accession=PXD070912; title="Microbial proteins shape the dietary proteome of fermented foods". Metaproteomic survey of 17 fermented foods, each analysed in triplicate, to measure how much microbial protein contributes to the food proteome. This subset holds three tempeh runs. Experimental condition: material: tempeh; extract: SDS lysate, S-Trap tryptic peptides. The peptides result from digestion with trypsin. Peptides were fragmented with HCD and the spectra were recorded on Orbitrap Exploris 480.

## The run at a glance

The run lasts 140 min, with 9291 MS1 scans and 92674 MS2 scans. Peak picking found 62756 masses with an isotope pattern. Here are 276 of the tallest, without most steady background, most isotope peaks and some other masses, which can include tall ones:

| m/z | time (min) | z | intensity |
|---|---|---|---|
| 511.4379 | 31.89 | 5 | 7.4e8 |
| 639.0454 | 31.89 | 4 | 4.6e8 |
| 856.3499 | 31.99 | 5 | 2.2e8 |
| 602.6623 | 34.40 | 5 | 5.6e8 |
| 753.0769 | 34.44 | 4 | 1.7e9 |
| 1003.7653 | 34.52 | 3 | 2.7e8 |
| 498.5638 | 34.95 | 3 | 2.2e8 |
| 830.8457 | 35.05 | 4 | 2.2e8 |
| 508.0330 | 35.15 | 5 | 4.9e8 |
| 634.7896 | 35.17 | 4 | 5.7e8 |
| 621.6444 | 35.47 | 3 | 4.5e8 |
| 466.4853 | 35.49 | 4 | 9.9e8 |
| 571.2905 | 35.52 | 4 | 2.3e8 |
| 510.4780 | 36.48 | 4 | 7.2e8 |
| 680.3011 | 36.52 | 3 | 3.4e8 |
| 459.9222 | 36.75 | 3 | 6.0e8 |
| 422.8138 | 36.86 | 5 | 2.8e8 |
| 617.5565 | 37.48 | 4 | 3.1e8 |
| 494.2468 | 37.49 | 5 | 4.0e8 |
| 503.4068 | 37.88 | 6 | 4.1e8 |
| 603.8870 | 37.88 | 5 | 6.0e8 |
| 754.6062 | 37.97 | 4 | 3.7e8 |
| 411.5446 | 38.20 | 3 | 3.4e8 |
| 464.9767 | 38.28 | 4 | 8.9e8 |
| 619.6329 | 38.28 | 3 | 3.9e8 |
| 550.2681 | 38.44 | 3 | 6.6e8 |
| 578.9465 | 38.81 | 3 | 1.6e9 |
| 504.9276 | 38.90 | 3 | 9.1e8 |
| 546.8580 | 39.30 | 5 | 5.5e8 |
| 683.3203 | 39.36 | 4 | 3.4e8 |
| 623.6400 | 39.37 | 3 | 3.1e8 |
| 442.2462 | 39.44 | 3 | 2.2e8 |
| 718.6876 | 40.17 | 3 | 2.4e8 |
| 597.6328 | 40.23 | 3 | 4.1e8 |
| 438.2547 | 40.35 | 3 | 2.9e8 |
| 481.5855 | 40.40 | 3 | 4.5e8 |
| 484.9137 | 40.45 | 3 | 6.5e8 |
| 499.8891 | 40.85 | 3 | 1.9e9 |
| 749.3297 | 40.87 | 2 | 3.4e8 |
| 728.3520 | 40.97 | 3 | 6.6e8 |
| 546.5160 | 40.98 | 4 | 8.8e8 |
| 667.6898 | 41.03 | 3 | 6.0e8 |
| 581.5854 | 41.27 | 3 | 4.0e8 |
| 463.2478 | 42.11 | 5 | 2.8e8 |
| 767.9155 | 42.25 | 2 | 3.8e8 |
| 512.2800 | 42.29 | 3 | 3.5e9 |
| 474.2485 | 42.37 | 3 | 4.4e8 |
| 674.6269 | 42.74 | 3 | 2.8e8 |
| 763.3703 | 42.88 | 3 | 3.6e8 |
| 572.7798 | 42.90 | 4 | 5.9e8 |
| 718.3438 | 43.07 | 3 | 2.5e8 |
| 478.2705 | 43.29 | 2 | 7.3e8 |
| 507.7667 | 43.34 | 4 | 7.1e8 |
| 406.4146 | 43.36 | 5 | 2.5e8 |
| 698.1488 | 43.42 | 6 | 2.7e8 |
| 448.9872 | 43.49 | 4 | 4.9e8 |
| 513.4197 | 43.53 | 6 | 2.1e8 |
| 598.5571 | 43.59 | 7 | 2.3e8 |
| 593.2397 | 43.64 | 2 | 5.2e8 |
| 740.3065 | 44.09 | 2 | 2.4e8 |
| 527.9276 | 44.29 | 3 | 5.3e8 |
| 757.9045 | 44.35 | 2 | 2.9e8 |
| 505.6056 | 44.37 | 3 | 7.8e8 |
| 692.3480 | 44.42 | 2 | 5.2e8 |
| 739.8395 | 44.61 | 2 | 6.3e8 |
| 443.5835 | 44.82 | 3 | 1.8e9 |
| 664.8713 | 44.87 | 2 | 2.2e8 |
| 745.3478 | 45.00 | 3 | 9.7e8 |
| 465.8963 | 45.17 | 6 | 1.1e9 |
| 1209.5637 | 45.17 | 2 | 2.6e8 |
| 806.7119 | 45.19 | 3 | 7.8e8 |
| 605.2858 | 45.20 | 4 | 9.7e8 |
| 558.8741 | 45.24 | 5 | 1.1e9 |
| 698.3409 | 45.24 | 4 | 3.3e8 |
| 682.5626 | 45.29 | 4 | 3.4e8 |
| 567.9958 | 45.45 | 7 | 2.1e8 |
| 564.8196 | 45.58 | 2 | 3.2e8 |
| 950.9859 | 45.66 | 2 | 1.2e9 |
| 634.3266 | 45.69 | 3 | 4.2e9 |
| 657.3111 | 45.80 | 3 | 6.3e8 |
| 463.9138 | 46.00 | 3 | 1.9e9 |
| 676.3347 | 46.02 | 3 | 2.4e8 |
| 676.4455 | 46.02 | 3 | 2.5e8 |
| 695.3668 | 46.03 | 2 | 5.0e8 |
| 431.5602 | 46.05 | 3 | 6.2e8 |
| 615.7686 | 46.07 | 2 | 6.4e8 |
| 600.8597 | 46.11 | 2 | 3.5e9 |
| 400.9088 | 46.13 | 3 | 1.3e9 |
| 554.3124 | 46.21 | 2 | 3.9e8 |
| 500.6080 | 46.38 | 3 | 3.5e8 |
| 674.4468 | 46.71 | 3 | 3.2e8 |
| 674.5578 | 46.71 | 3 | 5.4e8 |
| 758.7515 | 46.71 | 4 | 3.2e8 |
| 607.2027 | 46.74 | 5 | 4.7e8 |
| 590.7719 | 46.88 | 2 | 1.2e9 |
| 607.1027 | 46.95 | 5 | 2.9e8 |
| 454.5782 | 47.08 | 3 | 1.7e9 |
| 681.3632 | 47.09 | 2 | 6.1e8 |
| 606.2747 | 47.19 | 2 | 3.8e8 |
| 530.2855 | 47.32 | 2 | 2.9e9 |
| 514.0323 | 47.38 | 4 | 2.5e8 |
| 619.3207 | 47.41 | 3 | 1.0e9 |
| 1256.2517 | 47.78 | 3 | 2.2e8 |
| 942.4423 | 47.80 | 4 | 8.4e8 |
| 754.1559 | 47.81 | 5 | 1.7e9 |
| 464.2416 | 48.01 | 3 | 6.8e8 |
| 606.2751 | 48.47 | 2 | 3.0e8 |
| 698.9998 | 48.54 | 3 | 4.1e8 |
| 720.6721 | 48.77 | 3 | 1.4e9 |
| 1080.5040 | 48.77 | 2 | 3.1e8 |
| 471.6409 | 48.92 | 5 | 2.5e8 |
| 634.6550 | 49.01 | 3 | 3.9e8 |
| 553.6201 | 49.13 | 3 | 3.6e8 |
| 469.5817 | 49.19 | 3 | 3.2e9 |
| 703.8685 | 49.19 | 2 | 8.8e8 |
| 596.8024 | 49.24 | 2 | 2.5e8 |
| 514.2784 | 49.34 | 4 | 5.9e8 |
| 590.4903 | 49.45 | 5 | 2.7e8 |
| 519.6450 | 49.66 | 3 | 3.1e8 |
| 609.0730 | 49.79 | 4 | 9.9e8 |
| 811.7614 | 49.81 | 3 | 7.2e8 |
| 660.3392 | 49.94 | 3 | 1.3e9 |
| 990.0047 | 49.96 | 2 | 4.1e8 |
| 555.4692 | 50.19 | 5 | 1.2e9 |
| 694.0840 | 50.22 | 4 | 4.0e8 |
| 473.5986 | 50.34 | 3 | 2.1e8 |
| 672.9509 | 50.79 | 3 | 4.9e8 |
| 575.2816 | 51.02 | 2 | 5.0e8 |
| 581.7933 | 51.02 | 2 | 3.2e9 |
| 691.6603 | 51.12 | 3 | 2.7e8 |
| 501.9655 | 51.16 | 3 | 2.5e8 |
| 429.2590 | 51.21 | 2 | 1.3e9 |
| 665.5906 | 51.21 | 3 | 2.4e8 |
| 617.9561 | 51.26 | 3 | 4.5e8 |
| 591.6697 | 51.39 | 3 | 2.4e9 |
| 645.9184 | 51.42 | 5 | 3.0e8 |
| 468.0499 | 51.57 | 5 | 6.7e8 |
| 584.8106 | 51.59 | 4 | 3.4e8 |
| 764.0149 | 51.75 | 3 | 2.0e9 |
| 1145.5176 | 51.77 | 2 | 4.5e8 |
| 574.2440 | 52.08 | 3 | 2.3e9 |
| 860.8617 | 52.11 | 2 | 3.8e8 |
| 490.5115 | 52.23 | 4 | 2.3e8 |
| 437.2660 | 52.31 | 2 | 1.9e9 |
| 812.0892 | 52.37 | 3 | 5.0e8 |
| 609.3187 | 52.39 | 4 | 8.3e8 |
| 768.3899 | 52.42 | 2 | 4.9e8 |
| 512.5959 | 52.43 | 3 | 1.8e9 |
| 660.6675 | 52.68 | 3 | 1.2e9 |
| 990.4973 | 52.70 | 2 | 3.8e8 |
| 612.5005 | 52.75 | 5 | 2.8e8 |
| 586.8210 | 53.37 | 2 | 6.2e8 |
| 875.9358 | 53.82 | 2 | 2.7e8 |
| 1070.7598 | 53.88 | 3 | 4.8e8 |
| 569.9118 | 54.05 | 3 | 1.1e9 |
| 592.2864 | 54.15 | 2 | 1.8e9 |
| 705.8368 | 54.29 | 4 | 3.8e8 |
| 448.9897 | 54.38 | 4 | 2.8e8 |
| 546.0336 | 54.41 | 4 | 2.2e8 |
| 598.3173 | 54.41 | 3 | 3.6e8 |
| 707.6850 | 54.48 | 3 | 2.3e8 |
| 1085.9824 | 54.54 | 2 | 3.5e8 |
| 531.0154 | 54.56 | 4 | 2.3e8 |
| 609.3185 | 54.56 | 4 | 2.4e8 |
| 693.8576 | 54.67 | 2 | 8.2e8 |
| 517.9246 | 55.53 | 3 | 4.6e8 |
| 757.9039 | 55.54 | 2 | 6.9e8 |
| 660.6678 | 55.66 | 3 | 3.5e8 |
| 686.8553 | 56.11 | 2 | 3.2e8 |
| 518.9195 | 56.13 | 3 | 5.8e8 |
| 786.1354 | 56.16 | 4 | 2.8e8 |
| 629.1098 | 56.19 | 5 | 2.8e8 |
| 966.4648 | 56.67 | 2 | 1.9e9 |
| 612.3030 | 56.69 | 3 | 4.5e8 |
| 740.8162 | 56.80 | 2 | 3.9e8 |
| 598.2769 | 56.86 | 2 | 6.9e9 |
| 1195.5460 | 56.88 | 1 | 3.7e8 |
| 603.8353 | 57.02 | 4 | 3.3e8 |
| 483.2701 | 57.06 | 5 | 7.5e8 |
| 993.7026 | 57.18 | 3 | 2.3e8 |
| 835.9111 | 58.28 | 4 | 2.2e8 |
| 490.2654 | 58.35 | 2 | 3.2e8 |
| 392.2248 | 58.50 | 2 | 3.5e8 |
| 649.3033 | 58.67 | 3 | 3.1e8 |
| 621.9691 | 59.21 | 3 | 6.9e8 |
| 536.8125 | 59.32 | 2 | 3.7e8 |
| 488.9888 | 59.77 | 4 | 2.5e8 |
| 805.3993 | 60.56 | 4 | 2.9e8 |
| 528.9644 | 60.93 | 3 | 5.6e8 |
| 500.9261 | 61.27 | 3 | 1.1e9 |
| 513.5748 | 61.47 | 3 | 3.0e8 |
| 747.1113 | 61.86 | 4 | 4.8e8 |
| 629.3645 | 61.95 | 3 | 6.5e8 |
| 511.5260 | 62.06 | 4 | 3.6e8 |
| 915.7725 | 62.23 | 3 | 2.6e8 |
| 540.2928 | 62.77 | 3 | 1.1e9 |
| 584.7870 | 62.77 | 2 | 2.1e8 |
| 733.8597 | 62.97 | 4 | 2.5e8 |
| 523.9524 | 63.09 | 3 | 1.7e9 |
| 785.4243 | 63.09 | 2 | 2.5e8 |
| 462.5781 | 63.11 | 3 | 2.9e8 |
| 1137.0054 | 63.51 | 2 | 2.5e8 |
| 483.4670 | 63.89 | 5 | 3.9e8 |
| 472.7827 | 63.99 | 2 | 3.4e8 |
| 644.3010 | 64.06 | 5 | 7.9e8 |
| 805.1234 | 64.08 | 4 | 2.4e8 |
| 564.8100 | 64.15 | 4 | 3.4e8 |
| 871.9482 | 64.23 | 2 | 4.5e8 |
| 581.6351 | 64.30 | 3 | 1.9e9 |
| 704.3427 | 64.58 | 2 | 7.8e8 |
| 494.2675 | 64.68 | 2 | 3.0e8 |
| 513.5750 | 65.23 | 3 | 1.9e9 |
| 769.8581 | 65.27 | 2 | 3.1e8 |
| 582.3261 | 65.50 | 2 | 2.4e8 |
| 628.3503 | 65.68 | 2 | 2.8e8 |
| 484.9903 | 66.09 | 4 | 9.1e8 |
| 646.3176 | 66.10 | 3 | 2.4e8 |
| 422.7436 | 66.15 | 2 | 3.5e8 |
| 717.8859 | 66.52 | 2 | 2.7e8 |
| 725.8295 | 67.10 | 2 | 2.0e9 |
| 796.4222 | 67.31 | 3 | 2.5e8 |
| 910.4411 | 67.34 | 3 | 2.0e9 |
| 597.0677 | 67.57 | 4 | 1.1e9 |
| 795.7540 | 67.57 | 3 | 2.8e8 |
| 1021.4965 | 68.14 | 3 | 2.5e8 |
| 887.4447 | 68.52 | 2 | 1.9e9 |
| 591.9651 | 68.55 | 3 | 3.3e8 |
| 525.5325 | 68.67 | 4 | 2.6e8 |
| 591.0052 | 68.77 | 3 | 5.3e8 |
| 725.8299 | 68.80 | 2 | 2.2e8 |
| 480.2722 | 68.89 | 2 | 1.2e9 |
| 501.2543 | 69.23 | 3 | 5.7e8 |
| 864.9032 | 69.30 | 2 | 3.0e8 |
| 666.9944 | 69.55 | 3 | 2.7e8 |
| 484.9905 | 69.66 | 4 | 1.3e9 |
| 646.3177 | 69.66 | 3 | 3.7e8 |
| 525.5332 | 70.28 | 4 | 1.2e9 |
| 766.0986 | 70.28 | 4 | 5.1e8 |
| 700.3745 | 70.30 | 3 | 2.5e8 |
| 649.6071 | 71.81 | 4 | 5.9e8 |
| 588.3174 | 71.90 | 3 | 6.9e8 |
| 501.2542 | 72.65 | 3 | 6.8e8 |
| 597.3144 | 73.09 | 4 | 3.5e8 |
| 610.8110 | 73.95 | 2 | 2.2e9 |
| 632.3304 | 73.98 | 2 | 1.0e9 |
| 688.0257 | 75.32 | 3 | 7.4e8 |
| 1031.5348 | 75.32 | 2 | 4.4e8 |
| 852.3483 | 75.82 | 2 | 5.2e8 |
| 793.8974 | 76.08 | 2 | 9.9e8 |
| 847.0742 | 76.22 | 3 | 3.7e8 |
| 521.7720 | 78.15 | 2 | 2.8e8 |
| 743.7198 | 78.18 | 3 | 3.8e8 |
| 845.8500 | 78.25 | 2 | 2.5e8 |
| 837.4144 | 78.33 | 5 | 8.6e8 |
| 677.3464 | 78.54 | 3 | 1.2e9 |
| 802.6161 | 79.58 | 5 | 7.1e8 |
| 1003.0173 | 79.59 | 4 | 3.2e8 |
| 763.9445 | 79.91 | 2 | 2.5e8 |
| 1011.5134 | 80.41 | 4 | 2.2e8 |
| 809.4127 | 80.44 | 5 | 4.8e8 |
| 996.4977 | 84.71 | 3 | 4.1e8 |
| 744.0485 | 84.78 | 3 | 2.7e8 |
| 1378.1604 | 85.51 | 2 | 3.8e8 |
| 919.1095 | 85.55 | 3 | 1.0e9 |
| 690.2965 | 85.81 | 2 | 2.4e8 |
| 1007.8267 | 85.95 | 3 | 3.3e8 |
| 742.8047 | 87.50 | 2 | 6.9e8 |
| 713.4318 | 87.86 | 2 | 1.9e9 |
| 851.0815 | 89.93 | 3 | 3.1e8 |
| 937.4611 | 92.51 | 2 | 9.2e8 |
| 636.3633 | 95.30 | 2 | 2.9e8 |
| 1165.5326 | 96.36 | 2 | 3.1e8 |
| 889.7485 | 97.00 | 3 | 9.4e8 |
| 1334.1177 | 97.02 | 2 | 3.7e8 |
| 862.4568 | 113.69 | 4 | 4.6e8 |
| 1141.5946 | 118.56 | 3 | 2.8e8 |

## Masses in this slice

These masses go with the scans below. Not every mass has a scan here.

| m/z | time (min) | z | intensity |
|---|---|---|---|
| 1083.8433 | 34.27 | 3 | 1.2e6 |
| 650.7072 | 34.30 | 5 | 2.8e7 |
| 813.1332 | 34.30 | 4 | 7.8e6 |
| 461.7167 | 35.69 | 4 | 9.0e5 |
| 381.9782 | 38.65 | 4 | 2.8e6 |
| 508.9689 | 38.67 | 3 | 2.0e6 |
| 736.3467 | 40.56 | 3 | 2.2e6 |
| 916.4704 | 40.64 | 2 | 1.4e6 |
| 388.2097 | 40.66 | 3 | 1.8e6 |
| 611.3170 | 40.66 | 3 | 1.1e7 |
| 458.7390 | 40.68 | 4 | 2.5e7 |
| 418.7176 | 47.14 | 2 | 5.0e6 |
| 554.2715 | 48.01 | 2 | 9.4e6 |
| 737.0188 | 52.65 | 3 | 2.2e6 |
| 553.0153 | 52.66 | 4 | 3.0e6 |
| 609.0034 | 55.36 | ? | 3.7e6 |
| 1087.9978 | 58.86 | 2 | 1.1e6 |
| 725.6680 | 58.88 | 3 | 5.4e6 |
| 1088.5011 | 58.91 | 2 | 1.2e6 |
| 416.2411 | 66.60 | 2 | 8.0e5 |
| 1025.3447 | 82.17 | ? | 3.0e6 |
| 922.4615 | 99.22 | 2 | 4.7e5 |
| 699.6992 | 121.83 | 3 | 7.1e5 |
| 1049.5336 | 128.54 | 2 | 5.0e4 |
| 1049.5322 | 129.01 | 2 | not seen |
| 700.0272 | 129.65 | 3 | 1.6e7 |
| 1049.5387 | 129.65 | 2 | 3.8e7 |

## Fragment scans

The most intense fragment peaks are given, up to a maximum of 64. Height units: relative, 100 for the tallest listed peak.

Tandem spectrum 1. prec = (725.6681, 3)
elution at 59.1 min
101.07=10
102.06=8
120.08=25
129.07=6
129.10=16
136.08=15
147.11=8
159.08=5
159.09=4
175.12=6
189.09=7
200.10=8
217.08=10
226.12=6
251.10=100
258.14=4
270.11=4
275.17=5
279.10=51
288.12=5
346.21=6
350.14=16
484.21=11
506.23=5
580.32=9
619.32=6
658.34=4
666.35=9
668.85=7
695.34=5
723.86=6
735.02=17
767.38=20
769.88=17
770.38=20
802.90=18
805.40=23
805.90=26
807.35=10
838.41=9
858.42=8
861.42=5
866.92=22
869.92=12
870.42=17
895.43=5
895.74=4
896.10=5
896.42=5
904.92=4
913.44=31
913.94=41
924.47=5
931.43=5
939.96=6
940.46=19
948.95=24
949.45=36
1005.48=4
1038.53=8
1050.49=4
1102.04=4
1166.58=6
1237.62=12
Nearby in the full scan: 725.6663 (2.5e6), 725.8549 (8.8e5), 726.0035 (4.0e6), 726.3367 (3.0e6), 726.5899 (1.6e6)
Assignment: DYASEASDVAQNTKDYAAQK (prob. 99%)
Explained peaks: 101.07: Imm-Q | 102.06: Imm-E | 129.10: y1-H2O | 136.08: Imm-Y | 147.11: y1 | 159.08: internal AS | 189.09: internal SE-CO | 200.10: internal AQ | 217.08: internal SE | 251.10: a2 | 258.14: y2-NH3 | 270.11: internal ASE-H2O | 275.17: y2 | 279.10: b2 | 288.12: internal ASE | 346.21: y3 | 350.14: b3 | 580.32: y5 | 619.32: y11++ | 668.85: y12++ | 695.34: y6 | 769.88: y14++ | 770.38: y14++ 13C | 805.40: y15++ | 805.90: y15++ 13C | 869.92: y16++ | 870.42: y16++ 13C | 904.92: y17-NH3++ | 913.44: y17++ | 913.94: y17++ 13C | 948.95: y18++ | 949.45: y18++ 13C | 1038.53: y9 | 1166.58: y10 | 1237.62: y11

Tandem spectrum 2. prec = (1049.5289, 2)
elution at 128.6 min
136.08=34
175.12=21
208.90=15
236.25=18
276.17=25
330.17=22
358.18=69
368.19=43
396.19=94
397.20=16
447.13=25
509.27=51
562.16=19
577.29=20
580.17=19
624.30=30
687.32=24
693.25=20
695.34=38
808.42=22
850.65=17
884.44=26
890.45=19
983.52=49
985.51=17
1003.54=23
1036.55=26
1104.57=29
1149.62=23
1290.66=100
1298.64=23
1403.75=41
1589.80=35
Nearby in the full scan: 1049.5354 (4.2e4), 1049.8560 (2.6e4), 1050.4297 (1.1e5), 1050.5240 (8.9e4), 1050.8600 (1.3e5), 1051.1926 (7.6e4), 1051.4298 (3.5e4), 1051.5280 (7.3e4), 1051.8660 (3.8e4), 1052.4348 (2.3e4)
Assignment: [-17.0265]-QAGGVLDAIGETIAEIAETTR (prob. 90%)
Explained peaks: 175.12: y1 | 276.17: y2 | 368.19: a5 | 396.19: b5 | 509.27: b6 | 577.29: y5 | 624.30: b7 | 695.34: b8 | 808.42: b9 | 890.45: y8 | 985.51: y20-NH3++ | 1003.54: y9 | 1104.57: y10 | 1290.66: y12 | 1403.75: y13 | 1589.80: y15

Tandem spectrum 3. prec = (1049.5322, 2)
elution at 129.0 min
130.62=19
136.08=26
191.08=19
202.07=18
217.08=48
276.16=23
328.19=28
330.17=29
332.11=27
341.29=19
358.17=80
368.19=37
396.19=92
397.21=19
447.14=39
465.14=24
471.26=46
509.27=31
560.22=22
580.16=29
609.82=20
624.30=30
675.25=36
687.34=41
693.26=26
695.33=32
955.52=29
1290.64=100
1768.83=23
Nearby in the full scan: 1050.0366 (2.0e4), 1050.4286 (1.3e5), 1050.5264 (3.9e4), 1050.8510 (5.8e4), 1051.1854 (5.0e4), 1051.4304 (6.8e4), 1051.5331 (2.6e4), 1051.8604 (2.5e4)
Assignment: Q[-17.0265]AGGVLDAIGETIAEIAETTR (prob. 35%)
Explained peaks: 276.16: y2 | 328.19: internal VLD | 396.19: b5 | 509.27: b6 | 624.30: b7 | 695.33: b8 | 1290.64: y12

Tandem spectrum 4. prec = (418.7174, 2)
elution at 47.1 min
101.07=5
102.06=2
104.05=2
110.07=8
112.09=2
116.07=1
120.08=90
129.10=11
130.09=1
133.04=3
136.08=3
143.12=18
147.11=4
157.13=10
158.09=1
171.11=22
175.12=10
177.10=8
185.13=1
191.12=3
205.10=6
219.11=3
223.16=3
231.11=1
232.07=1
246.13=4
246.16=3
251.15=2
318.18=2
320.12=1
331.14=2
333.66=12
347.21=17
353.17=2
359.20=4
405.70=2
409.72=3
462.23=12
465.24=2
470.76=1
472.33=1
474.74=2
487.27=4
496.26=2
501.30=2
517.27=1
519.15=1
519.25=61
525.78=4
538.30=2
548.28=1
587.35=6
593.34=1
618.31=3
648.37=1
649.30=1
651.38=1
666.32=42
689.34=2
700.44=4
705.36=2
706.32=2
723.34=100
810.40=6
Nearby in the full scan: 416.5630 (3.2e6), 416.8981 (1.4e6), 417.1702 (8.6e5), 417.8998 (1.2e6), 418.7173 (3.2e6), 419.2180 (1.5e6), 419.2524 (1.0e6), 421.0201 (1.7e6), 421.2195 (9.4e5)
Assignment: LGFGDTAR (prob. 99%)
Explained peaks: 112.09: Imm-R-NH3 | 120.08: Imm-F | 143.12: a2 | 158.09: y1-NH3 | 171.11: b2 | 175.12: y1 | 177.10: internal GF-CO | 205.10: internal GF | 246.16: y2 | 318.18: b3 | 320.12: internal FGD | 333.66: y6++ | 347.21: y3 | 353.17: y7-H2O++ | 462.23: y4 | 519.25: y5 | 649.30: y6-NH3 | 666.32: y6 | 706.32: y7-NH3 | 723.34: y7

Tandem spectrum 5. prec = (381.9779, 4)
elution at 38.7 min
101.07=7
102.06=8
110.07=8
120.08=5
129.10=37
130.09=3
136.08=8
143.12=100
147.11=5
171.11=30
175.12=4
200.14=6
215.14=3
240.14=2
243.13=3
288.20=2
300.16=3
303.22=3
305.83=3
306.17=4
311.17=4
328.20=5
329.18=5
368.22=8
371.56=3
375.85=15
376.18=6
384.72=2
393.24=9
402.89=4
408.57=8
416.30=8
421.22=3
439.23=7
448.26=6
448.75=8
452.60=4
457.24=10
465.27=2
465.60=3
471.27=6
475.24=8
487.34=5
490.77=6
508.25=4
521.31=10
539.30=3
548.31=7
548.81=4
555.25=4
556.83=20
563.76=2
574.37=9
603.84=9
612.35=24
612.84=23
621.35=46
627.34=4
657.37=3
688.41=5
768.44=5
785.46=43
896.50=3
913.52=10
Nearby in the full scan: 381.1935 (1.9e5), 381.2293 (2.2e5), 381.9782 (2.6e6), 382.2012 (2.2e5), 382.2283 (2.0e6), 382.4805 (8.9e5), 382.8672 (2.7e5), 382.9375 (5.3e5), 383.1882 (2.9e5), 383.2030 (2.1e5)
Assignment: IGIEAKQPNSAIRK (prob. 99%)
Explained peaks: 101.07: Imm-Q | 102.06: Imm-E | 129.10: y1-H2O | 130.09: y1-NH3 | 143.12: a2 | 147.11: y1 | 171.11: b2 | 200.14: y3-NH3++ | 215.14: internal IE-CO | 243.13: internal IE | 300.16: internal GIE | 303.22: y2 | 311.17: internal EAK-H2O | 328.20: internal AKQ | 329.18: internal EAK | 371.56: y10+++ | 384.72: y7-NH3++ | 393.24: y7++ | 416.30: y3 | 448.26: y8-H2O++ | 448.75: y8-NH3++ | 457.24: internal EAKQ | 471.27: y13+++ | 487.34: y4 | 521.31: y9++ | 548.31: y10-NH3++ | 556.83: y10++ | 574.37: y5 | 612.35: y11-H2O++ | 612.84: y11-NH3++ | 621.35: y11++ | 688.41: y6 | 768.44: y7-NH3 | 785.46: y7 | 896.50: y8-NH3 | 913.52: y8

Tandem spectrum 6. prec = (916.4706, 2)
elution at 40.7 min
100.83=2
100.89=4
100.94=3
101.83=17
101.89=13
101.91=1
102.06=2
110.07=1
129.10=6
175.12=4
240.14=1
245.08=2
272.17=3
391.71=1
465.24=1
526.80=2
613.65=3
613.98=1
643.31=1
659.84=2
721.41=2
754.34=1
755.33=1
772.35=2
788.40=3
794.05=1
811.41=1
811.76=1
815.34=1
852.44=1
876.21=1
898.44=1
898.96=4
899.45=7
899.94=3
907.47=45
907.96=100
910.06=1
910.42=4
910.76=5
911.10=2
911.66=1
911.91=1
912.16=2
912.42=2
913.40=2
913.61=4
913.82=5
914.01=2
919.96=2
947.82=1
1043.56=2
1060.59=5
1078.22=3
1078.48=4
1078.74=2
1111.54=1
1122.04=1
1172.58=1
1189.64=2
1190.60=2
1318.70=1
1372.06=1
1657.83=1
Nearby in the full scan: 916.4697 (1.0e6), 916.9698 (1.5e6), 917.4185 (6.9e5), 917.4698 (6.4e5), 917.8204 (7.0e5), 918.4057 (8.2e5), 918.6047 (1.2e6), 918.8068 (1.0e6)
Assignment: QKQEEEPLEVQRYR (prob. 99%)
Explained peaks: 102.06: Imm-E | 175.12: y1 | 240.14: b2-NH3 | 643.31: b5 | 659.84: y10++ | 721.41: y5 | 754.34: b6-H2O | 755.33: b6-NH3 | 772.35: b6 | 788.40: y12++ | 852.44: y13++ | 907.47: p-H2O++ | 907.96: p-NH3++ | 1043.56: y8-NH3 | 1060.59: y8 | 1111.54: b9 | 1189.64: y9 | 1657.83: b13

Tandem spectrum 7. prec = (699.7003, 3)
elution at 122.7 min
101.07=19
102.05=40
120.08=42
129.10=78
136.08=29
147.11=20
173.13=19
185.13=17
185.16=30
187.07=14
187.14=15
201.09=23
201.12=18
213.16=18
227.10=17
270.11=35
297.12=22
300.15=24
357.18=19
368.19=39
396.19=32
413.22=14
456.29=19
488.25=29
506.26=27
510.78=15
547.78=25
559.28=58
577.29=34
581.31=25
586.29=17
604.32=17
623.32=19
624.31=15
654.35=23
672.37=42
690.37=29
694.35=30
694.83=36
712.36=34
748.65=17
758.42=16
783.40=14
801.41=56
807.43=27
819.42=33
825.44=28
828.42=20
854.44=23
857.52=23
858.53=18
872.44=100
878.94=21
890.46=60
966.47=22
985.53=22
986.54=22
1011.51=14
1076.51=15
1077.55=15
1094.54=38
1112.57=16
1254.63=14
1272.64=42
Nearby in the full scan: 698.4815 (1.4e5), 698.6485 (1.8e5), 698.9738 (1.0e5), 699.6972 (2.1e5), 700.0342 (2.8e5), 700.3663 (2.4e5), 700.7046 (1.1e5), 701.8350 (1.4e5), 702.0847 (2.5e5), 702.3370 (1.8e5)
Assignment: QAGGVLDAIGETIAEIAET[-18.0106]TR (prob. 35%) or QAGGVLDAIGETIAEIAETT[-18.0106]R (prob. 35%) or QAGGVLDAIGETIAEIAE[-18.0106]TTR (prob. 10%)
The doubt is over which residue is modified.
Explained peaks (best match): 101.07: a1 | 102.05: Imm-E | 185.13: internal AI | 185.16: internal VL-CO | 187.07: internal DA | 201.09: internal AE | 213.16: internal VL | 297.12: b4-NH3 | 300.15: internal LDA | 357.18: internal DAIG | 396.19: b5-NH3 | 488.25: y4 | 559.28: y5 | 623.32: b7-H2O | 654.35: y6-H2O | 672.37: y6 | 694.35: b8-H2O | 712.36: b8 | 783.40: y7-H2O | 801.41: y7 | 807.43: b9-H2O | 825.44: b9 | 854.44: y8-H2O | 872.44: y8 | 985.53: y9 | 986.54: y9 13C | 1011.51: b11 | 1094.54: b12-H2O | 1112.57: b12 | 1254.63: y12-H2O | 1272.64: y12

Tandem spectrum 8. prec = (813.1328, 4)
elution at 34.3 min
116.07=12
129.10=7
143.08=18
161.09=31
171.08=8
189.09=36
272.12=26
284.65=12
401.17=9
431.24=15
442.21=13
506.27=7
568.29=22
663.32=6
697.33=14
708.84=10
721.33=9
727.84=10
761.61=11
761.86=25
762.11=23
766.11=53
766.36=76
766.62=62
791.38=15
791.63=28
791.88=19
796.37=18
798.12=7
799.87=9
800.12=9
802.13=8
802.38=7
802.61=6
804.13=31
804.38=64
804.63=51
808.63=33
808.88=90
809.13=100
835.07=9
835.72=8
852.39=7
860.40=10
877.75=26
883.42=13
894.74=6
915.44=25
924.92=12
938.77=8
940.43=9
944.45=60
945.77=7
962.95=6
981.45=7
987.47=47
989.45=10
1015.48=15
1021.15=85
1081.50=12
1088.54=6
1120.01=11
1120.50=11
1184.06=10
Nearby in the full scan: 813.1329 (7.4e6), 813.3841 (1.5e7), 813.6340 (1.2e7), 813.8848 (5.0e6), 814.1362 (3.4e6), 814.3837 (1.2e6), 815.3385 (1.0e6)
Assignment: STTESIQRGQGQQEQHEQGEKWEHGAQR (prob. 99%)
Explained peaks: 161.09: a2 | 171.08: b2-H2O | 189.09: b2 | 272.12: b3-H2O | 284.65: y5++ | 401.17: b4-H2O | 431.24: y4 | 442.21: y7++ | 568.29: y5 | 663.32: y11++ | 697.33: y6 | 721.33: y18+++ | 727.84: y12++ | 766.11: y26++++ | 766.36: y26++++ 13C | 766.62: y26++++ 13C2 | 791.38: y27++++ | 791.63: y27++++ 13C | 791.88: y27++++ 13C2 | 796.37: y13++ | 808.63: p-H2O++++ | 808.88: p-NH3++++ | 809.13: p-NH3++++ 13C | 835.07: y21+++ | 860.40: y14++ | 877.75: y22+++ | 883.42: y7 | 894.74: b23+++ | 915.44: y23+++ | 924.92: y15++ | 940.43: b24+++ | 944.45: y24+++ | 962.95: b17++ | 987.47: y25+++ | 1021.15: y26+++ | 1081.50: y18++ | 1088.54: b10 | 1120.01: b20++ | 1184.06: b21++

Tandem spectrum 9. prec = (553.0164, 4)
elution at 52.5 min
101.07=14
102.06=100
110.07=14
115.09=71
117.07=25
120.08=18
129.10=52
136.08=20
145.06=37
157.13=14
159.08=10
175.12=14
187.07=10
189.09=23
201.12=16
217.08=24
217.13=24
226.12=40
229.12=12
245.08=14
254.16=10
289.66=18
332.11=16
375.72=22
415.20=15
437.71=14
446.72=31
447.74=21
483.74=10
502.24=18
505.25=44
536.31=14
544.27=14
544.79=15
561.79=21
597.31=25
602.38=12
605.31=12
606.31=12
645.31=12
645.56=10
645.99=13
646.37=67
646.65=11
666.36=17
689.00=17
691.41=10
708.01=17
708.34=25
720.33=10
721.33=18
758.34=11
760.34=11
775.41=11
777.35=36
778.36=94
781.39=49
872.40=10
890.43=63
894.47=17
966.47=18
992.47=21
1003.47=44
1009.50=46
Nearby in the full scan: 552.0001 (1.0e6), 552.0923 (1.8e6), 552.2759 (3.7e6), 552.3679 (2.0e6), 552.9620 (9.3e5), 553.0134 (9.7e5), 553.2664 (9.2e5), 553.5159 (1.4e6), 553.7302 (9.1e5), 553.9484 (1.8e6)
Assignment: SGEERAQEEAIDIDESKFR (prob. 99%)
Explained peaks: 101.07: Imm-Q | 102.06: Imm-E | 117.07: a2 | 120.08: Imm-F | 145.06: b2 | 175.12: y1 | 217.13: y3-NH3++ | 332.11: internal DES | 447.74: y7++ | 505.25: y8++ | 561.79: y9++ | 597.31: y10++ | 645.99: y16+++ | 666.36: y5 | 689.00: y17+++ | 708.01: y18+++ | 758.34: b7 | 781.39: y6 | 894.47: y7 | 992.47: y8-NH3 | 1009.50: y8

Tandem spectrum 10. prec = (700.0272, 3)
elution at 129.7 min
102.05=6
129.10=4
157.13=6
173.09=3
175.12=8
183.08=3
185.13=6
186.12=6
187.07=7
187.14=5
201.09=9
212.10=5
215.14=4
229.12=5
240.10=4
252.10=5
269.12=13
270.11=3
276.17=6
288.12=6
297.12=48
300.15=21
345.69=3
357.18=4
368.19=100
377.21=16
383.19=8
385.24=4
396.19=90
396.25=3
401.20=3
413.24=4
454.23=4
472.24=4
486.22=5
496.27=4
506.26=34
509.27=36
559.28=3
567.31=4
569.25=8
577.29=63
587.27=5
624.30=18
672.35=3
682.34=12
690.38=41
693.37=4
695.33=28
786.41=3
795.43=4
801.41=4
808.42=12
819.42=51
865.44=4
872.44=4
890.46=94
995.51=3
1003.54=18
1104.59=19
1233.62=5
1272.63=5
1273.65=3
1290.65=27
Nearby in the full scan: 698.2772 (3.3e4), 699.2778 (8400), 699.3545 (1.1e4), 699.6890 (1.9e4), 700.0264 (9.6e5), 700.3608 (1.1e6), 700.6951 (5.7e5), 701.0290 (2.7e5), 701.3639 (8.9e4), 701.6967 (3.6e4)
Same neutral mass as scan 2, in a different charge state. Shared peaks include that scan's b9, y1, y2, y5, y8, y9, y10 and y12.
Assignment: [-17.0265]-QAGGVLDAIGETIAEIAETTR (prob. 99%)
Explained peaks: 102.05: Imm-E | 157.13: internal AI-CO | 173.09: internal AE-CO | 175.12: y1 | 183.08: b2 | 185.13: internal AI | 187.07: internal DA | 187.14: internal TI-CO | 201.09: internal AE | 212.10: a3 | 215.14: internal TI | 229.12: internal LD | 240.10: b3 | 269.12: a4 | 270.11: internal GET-H2O | 276.17: y2 | 288.12: internal GET | 297.12: b4 | 300.15: internal LDA | 345.69: y6++ | 357.18: internal DAIG | 368.19: a5 | 377.21: y3 | 396.19: b5 | 401.20: internal IGET | 413.24: internal LDAI | 506.26: y4 | 509.27: b6 | 559.28: y5-H2O | 577.29: y5 | 624.30: b7 | 690.38: y6 | 693.37: y13-H2O++ | 695.33: b8 | 801.41: y7-H2O | 808.42: b9 | 819.42: y7 | 865.44: b10 | 872.44: y8-H2O | 890.46: y8 | 1003.54: y9 | 1104.59: y10 | 1233.62: y11 | 1272.63: y12-H2O | 1290.65: y12

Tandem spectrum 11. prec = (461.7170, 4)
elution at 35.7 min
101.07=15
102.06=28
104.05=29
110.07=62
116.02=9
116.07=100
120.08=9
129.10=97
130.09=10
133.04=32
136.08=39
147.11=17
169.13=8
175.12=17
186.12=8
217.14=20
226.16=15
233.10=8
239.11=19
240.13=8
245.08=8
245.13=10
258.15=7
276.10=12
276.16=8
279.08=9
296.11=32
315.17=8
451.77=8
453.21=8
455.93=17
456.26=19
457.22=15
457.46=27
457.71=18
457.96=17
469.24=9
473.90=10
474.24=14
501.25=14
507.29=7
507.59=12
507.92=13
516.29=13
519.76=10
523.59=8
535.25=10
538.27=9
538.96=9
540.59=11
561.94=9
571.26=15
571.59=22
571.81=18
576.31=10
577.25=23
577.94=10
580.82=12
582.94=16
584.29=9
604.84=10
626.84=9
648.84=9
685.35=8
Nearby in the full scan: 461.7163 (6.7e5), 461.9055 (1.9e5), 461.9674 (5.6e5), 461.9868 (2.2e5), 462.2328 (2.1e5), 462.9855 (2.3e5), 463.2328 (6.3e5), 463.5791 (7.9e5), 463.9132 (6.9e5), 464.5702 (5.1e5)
Assignment: C[+57.0215]YTHMITHGNKPKC[+57.0215]P (prob. 99%)
Explained peaks: 104.05: Imm-M | 110.07: Imm-H | 116.07: y1 | 133.04: a1 | 136.08: Imm-Y | 276.10: y2 | 296.11: a2 | 457.22: p-H2O++++ | 457.46: p-NH3++++ | 457.71: p-NH3++++ 13C | 457.96: p-NH3++++ 13C2 | 469.24: y8++ | 473.90: y12+++ | 474.24: y12+++ 13C | 501.25: y4 | 507.59: y13+++ | 507.92: y13+++ 13C | 519.76: y9++ | 523.59: b13+++ | 561.94: y14+++ | 576.31: y10++

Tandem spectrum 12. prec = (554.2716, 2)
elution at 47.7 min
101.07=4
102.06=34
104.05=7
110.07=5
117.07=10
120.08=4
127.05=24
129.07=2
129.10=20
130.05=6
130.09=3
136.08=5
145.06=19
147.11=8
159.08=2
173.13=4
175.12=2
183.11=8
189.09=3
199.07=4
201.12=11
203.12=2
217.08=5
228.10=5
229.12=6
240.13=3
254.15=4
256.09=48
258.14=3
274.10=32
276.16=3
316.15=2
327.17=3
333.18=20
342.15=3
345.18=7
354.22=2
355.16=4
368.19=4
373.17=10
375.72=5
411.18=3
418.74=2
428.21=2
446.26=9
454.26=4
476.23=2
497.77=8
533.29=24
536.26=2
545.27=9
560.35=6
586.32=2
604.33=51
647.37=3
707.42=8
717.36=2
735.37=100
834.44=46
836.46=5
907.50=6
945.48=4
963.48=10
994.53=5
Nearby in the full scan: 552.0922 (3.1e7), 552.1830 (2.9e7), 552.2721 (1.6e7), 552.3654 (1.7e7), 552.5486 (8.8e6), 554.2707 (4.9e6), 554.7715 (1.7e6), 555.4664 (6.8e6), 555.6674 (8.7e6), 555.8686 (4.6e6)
Assignment: GSEVMASIGEK (prob. 99%)
Explained peaks: 102.06: Imm-E | 104.05: Imm-M | 117.07: a2 | 127.05: b2-H2O | 129.10: y1-H2O | 130.09: y1-NH3 | 145.06: b2 | 147.11: y1 | 159.08: internal AS | 173.13: internal SI-CO | 183.11: internal SI-H2O | 189.09: internal SE-CO | 199.07: internal SE-H2O | 201.12: internal SI | 217.08: internal SE | 229.12: internal EV | 256.09: b3-H2O | 258.14: y2-H2O | 274.10: b3 | 276.16: y2 | 316.15: y3-NH3 | 333.18: y3 | 345.18: a4 | 355.16: b4-H2O | 368.19: y7++ | 373.17: b4 | 446.26: y4 | 533.29: y5 | 545.27: p-H2O++ | 586.32: y6-H2O | 604.33: y6 | 717.36: y7-H2O | 735.37: y7 | 834.44: y8 | 945.48: y9-H2O | 963.48: y9

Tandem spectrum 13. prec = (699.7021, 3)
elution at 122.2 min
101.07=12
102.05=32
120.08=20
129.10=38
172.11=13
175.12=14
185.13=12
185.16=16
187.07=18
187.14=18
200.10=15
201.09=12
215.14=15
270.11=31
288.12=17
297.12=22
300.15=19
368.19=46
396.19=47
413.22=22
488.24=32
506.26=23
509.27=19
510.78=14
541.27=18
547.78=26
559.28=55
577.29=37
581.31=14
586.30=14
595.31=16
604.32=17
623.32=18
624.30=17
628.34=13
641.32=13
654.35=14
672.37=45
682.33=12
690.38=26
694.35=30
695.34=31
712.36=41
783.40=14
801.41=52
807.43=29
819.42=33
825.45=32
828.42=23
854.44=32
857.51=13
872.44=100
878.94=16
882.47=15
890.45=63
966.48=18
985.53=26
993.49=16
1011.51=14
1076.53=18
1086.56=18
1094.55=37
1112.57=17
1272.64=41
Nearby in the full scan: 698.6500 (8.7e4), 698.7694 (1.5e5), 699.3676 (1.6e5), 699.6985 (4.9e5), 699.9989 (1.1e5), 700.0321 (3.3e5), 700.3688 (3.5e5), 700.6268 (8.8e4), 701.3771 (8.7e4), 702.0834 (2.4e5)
Assignment: none found

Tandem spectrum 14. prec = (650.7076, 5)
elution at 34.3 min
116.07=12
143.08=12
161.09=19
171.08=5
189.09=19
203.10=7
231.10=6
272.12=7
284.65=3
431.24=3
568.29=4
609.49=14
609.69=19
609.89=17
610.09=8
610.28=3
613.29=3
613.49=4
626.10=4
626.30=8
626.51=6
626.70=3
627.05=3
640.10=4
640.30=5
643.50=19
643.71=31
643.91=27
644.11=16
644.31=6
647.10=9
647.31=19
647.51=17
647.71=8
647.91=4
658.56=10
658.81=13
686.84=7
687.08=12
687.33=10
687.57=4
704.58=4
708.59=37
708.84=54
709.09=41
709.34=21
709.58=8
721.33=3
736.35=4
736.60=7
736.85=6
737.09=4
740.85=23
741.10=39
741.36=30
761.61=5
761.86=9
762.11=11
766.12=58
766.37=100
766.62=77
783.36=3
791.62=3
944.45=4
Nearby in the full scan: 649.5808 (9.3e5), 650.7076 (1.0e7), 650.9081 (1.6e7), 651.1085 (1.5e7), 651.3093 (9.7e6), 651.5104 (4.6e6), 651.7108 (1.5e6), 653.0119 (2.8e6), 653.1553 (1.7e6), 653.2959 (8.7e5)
Same neutral mass as scan 8, at another charge and at about the same time. Recurring here: that scan's b2, y4, y5++, y18+++ and y24+++.
Assignment: STTESIQRGQGQQEQHEQGEKWEHGAQR (prob. 60%)
Explained peaks: 161.09: a2 | 171.08: b2-H2O | 189.09: b2 | 272.12: b3-H2O | 284.65: y5++ | 431.24: y4 | 647.10: p-H2O^5 | 647.31: p-NH3^5 | 647.51: p-NH3^5 13C | 647.71: p-NH3^5 13C2 | 647.91: p-NH3^5 13C3 | 721.33: y18+++ | 944.45: y24+++

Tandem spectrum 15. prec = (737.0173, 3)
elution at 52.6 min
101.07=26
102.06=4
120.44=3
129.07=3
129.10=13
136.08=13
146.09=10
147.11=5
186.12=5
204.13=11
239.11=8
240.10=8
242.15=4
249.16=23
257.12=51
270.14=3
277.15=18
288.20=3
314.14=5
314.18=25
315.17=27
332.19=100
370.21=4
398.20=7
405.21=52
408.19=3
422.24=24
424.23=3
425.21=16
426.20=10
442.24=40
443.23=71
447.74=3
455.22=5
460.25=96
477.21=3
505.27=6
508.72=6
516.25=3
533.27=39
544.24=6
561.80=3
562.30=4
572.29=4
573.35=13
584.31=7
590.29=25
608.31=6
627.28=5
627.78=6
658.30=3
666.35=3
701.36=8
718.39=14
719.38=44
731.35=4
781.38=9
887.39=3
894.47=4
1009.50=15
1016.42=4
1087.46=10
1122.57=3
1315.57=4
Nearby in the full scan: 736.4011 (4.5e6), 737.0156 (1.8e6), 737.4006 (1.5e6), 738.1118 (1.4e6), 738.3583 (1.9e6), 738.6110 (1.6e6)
The same neutral mass as scan 9, at another charge and at about the same time. Shared peaks include scan 9's y5, y6, y7, y7++, y8 and y9++.
Assignment: SGEERAQEEAIDIDESKFR (prob. 90%)
Explained peaks: 101.07: Imm-Q | 102.06: Imm-E | 447.74: y7++ | 508.72: b9++ | 544.24: b10++ | 561.80: y9++ | 658.30: b12++ | 666.35: y5 | 731.35: p-NH3+++ | 781.38: y6 | 887.39: b8 | 894.47: y7 | 1009.50: y8 | 1016.42: b9 | 1087.46: b10 | 1122.57: y9 | 1315.57: b12

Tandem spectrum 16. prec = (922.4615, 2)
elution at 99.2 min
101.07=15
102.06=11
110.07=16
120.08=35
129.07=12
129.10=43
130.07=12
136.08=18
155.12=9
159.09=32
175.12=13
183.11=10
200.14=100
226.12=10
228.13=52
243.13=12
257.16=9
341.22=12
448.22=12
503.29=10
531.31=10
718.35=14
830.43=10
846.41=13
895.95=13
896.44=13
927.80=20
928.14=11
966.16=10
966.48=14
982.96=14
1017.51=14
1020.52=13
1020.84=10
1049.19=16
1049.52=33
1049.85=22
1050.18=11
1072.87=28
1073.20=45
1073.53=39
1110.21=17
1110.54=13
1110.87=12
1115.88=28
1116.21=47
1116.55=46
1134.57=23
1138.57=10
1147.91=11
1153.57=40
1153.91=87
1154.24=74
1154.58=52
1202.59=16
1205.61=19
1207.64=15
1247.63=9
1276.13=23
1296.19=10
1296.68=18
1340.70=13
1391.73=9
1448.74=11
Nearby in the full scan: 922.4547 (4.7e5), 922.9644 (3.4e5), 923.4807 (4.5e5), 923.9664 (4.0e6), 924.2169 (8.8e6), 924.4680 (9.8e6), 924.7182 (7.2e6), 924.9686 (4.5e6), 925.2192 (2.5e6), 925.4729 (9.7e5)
Assignment: no reliable match

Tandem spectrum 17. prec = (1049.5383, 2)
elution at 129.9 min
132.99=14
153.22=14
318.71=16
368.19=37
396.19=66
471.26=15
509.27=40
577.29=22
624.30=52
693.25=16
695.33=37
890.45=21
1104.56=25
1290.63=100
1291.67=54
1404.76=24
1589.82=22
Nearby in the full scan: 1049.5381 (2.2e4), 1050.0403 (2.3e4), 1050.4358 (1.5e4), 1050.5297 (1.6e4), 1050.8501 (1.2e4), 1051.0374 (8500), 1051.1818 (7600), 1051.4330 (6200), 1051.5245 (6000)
The same neutral mass as scan 10, at another charge and at about the same time. Recurring here: scan 10's b5, b6, b7, b8, y5, y8 and y12.
Assignment: [-17.0265]-QAGGVLDAIGETIAEIAETTR (prob. 90%)
Explained peaks: 368.19: a5 | 396.19: b5 | 509.27: b6 | 577.29: y5 | 624.30: b7 | 695.33: b8 | 890.45: y8 | 1290.63: y12 | 1589.82: y15

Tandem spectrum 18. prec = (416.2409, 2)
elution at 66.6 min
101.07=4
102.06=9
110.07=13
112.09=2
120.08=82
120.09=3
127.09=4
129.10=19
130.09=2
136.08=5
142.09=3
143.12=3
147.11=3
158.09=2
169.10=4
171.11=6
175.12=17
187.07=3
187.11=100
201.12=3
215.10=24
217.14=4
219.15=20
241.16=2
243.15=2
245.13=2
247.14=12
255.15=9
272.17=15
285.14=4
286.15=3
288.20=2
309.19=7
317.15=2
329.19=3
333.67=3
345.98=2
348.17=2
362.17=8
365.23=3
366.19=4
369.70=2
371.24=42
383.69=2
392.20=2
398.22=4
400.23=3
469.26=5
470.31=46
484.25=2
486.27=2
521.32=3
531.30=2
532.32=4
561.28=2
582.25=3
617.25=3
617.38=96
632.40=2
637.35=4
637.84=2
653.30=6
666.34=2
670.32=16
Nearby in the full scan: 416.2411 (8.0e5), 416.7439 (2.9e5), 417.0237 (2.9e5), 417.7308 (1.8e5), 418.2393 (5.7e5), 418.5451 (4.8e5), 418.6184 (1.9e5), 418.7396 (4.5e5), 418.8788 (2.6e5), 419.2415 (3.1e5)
Assignment: DVFVVPR (prob. 98%)
Explained peaks: 112.09: Imm-R-NH3 | 120.08: Imm-F | 158.09: y1-NH3 | 175.12: y1 | 187.11: a2 | 215.10: b2 | 219.15: internal VF-CO | 247.14: internal VF | 255.15: y2-NH3 | 272.17: y2 | 309.19: y5++ | 362.17: b3 | 371.24: y3 | 470.31: y4 | 617.38: y5

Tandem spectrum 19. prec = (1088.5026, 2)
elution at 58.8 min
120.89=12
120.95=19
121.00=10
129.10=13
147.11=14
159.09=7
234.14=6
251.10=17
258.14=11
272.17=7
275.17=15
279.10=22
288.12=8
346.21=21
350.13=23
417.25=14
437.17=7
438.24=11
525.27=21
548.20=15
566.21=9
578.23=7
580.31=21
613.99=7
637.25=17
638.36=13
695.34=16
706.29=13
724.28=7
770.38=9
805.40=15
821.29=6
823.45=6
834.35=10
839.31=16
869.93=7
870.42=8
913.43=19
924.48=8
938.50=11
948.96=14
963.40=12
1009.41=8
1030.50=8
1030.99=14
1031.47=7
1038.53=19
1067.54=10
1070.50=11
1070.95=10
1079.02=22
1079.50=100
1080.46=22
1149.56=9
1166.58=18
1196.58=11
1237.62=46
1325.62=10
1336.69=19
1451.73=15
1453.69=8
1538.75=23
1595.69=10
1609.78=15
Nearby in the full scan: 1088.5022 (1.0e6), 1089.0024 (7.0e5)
Assignment: DYASEASDVAQNTKDYAAQK via the M+1 peak (prob. 99%)
Explained peaks: 129.10: y1-H2O | 147.11: y1 | 251.10: a2 | 258.14: y2-NH3 | 275.17: y2 | 279.10: b2 | 288.12: internal ASE | 346.21: y3 | 350.13: b3 | 417.25: y4 | 437.17: b4 | 548.20: b5-H2O | 566.21: b5 | 580.31: y5 | 637.25: b6 | 695.34: y6 | 724.28: b7 | 805.40: y15++ | 821.29: b8-H2O | 839.31: b8 | 869.93: y16++ | 913.43: y17++ | 924.48: y8 | 948.96: y18++ | 1009.41: b10 | 1030.50: y19++ | 1038.53: y9 | 1079.50: p-NH3++ | 1149.56: y10-NH3 | 1166.58: y10 | 1237.62: y11 | 1336.69: y12 | 1451.73: y13 | 1538.75: y14 | 1595.69: b15 | 1609.78: y15

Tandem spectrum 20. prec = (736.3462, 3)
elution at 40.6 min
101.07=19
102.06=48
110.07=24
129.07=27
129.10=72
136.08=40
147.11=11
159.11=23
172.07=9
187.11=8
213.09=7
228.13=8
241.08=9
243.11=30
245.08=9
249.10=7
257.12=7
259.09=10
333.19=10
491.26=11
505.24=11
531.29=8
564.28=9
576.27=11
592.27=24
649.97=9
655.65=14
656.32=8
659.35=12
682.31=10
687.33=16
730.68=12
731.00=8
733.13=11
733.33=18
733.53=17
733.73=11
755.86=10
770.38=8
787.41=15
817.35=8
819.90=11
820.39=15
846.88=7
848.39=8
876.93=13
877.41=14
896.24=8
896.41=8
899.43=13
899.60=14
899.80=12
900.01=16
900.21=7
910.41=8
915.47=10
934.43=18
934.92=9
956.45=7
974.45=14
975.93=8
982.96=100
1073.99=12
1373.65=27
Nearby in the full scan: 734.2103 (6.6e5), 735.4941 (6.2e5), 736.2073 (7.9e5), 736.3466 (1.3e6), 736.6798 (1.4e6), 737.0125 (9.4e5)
Assignment: AGNPDIEHPETMQQQQQQK (prob. 99%)
Explained peaks: 101.07: a2 | 102.06: Imm-E | 110.07: Imm-H | 129.07: b2 | 129.10: y1-H2O | 147.11: y1 | 243.11: b3 | 531.29: y4 | 592.27: internal PDIEH | 655.65: y16+++ | 659.35: y5 | 687.33: y11++ | 730.68: p-NH3+++ | 755.86: y12++ | 770.38: y6-NH3 | 787.41: y6 | 817.35: b8-NH3 | 820.39: y13++ | 876.93: y14++ | 915.47: y7 | 934.43: y15++ | 974.45: y16-NH3++ | 982.96: y16++ | 1373.65: y11

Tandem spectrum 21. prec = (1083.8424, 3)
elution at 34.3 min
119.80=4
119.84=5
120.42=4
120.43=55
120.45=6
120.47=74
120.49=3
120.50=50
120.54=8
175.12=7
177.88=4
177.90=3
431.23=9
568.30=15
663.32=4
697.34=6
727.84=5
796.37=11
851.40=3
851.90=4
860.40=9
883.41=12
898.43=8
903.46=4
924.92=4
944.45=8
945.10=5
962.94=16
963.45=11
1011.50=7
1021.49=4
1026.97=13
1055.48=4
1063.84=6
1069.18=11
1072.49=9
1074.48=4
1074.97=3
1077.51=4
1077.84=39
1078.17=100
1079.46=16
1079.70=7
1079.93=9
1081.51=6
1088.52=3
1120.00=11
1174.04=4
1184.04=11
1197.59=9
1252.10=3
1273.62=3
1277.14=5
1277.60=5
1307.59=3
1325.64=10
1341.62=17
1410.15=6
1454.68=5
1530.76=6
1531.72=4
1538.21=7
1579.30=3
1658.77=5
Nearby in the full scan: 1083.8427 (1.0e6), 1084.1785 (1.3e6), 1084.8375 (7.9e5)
Same neutral mass as scan 8, in a different charge state and at about the same time. The peaks in common include scan 8's y6, y7, y11++, y12++, y13++, y14++, y15++ and y18++.
Assignment: STTESIQRGQGQQEQHEQGEKWEHGAQR (prob. 99%)
Explained peaks: 175.12: y1 | 431.23: y4 | 568.30: y5 | 663.32: y11++ | 697.34: y6 | 727.84: y12++ | 796.37: y13++ | 851.40: y14-H2O++ | 851.90: y14-NH3++ | 860.40: y14++ | 883.41: y7 | 898.43: b16++ | 903.46: b8 | 924.92: y15++ | 962.94: b17++ | 1011.50: y8 | 1026.97: b18++ | 1055.48: b19++ | 1072.49: y18-H2O++ | 1077.84: p-H2O+++ | 1078.17: p-NH3+++ | 1081.51: y18++ | 1088.52: b10 | 1120.00: b20++ | 1174.04: y20++ | 1184.04: b21++ | 1197.59: y10 | 1252.10: y21++ | 1273.62: b12 | 1307.59: y22-NH3++ | 1325.64: y11 | 1341.62: b23++ | 1410.15: b24++ | 1454.68: y12 | 1538.21: b27++ | 1658.77: b15

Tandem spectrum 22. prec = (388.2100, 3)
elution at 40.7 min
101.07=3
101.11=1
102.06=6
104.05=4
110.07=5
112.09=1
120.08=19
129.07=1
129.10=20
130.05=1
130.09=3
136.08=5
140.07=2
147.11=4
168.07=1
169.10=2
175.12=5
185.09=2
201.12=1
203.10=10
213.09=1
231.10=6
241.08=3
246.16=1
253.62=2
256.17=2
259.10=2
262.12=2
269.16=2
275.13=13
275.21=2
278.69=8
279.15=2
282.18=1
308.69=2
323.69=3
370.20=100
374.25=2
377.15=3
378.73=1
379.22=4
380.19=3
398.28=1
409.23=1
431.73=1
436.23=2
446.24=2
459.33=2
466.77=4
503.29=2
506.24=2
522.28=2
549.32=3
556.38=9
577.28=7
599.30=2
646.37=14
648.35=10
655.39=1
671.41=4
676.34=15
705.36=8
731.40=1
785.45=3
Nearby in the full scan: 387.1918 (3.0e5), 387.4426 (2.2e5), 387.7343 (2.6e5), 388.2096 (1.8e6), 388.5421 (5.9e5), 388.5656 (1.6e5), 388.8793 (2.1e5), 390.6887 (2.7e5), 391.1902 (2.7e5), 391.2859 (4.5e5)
Assignment: TEFNDPALKK (prob. 99%)
Explained peaks: 101.11: Imm-K | 102.06: Imm-E | 120.08: Imm-F | 129.10: y1-H2O | 130.09: y1-NH3 | 147.11: y1 | 203.10: a2 | 213.09: b2-H2O | 231.10: b2 | 275.21: y2 | 278.69: y5++ | 282.18: internal PAL | 377.15: internal FND | 459.33: y4 | 466.77: y8++ | 522.28: y9-H2O++ | 556.38: y5 | 671.41: y6 | 785.45: y7

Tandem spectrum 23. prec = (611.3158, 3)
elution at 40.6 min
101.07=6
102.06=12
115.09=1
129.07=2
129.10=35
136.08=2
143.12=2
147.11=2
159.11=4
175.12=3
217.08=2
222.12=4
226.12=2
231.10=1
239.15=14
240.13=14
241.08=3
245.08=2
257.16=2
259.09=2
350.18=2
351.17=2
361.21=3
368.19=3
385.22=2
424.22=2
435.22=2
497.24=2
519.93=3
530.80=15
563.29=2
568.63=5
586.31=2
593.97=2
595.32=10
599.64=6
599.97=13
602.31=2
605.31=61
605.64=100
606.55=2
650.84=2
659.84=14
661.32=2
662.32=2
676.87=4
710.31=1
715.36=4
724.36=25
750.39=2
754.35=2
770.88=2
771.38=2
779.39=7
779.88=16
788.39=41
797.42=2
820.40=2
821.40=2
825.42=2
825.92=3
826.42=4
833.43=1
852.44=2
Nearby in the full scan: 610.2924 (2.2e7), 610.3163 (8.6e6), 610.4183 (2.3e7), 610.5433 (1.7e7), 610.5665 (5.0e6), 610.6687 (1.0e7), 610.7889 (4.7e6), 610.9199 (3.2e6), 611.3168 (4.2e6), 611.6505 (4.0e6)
Same neutral mass as scan 6, in a different charge state and at about the same time. Shared peaks include scan 6's y1, y10++, y12++ and y13++.
Assignment: QKQEEEPLEVQRYR (prob. 99%)
Explained peaks: 101.07: a1 | 102.06: Imm-E | 136.08: Imm-Y | 175.12: y1 | 231.10: internal EE-CO | 239.15: b2-H2O | 240.13: b2-NH3 | 241.08: internal EE-H2O | 257.16: b2 | 259.09: internal EE | 361.21: y5++ | 368.19: b3-NH3 | 385.22: b3 | 497.24: b4-NH3 | 530.80: y8++ | 568.63: y13+++ | 586.31: y9-H2O++ | 595.32: y9++ | 605.31: p-H2O+++ | 605.64: p-NH3+++ | 650.84: y10-H2O++ | 659.84: y10++ | 661.32: b11-NH3++ | 715.36: y11-H2O++ | 724.36: y11++ | 779.39: y12-H2O++ | 779.88: y12-NH3++ | 788.39: y12++ | 820.40: b13-H2O++ | 833.43: y6-NH3 | 852.44: y13++

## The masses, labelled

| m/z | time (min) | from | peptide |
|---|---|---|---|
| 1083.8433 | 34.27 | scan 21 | STTESIQRGQGQQEQHEQGEKWEHGAQR |
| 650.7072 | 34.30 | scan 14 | STTESIQRGQGQQEQHEQGEKWEHGAQR (uncertain) |
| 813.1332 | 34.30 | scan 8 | STTESIQRGQGQQEQHEQGEKWEHGAQR |
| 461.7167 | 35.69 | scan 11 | C[+57.0215]YTHMITHGNKPKC[+57.0215]P |
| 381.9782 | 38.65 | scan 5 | IGIEAKQPNSAIRK |
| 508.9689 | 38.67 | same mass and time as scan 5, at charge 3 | IGIEAKQPNSAIRK |
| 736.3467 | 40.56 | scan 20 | AGNPDIEHPETMQQQQQQK |
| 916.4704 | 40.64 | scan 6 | QKQEEEPLEVQRYR |
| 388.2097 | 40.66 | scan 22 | TEFNDPALKK |
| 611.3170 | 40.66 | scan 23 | QKQEEEPLEVQRYR |
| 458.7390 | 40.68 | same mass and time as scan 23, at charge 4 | QKQEEEPLEVQRYR |
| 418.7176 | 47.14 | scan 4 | LGFGDTAR |
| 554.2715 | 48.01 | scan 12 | GSEVMASIGEK |
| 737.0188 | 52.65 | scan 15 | SGEERAQEEAIDIDESKFR |
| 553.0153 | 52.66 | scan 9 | SGEERAQEEAIDIDESKFR |
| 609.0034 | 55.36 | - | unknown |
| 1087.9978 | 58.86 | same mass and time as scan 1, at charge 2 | DYASEASDVAQNTKDYAAQK |
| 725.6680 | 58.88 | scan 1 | DYASEASDVAQNTKDYAAQK |
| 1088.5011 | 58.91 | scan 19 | DYASEASDVAQNTKDYAAQK via the M+1 peak |
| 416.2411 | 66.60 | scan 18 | DVFVVPR |
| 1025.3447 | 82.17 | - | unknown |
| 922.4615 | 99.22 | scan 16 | unknown |
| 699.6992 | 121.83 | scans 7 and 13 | QAGGVLDAIGETIAEIAET[-18.0106]TR (site uncertain) |
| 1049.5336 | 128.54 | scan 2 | [-17.0265]-QAGGVLDAIGETIAEIAETTR |
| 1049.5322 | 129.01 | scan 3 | Q[-17.0265]AGGVLDAIGETIAEIAETTR (only a guess) |
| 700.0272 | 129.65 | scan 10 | [-17.0265]-QAGGVLDAIGETIAEIAETTR |
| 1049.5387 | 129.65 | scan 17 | [-17.0265]-QAGGVLDAIGETIAEIAETTR |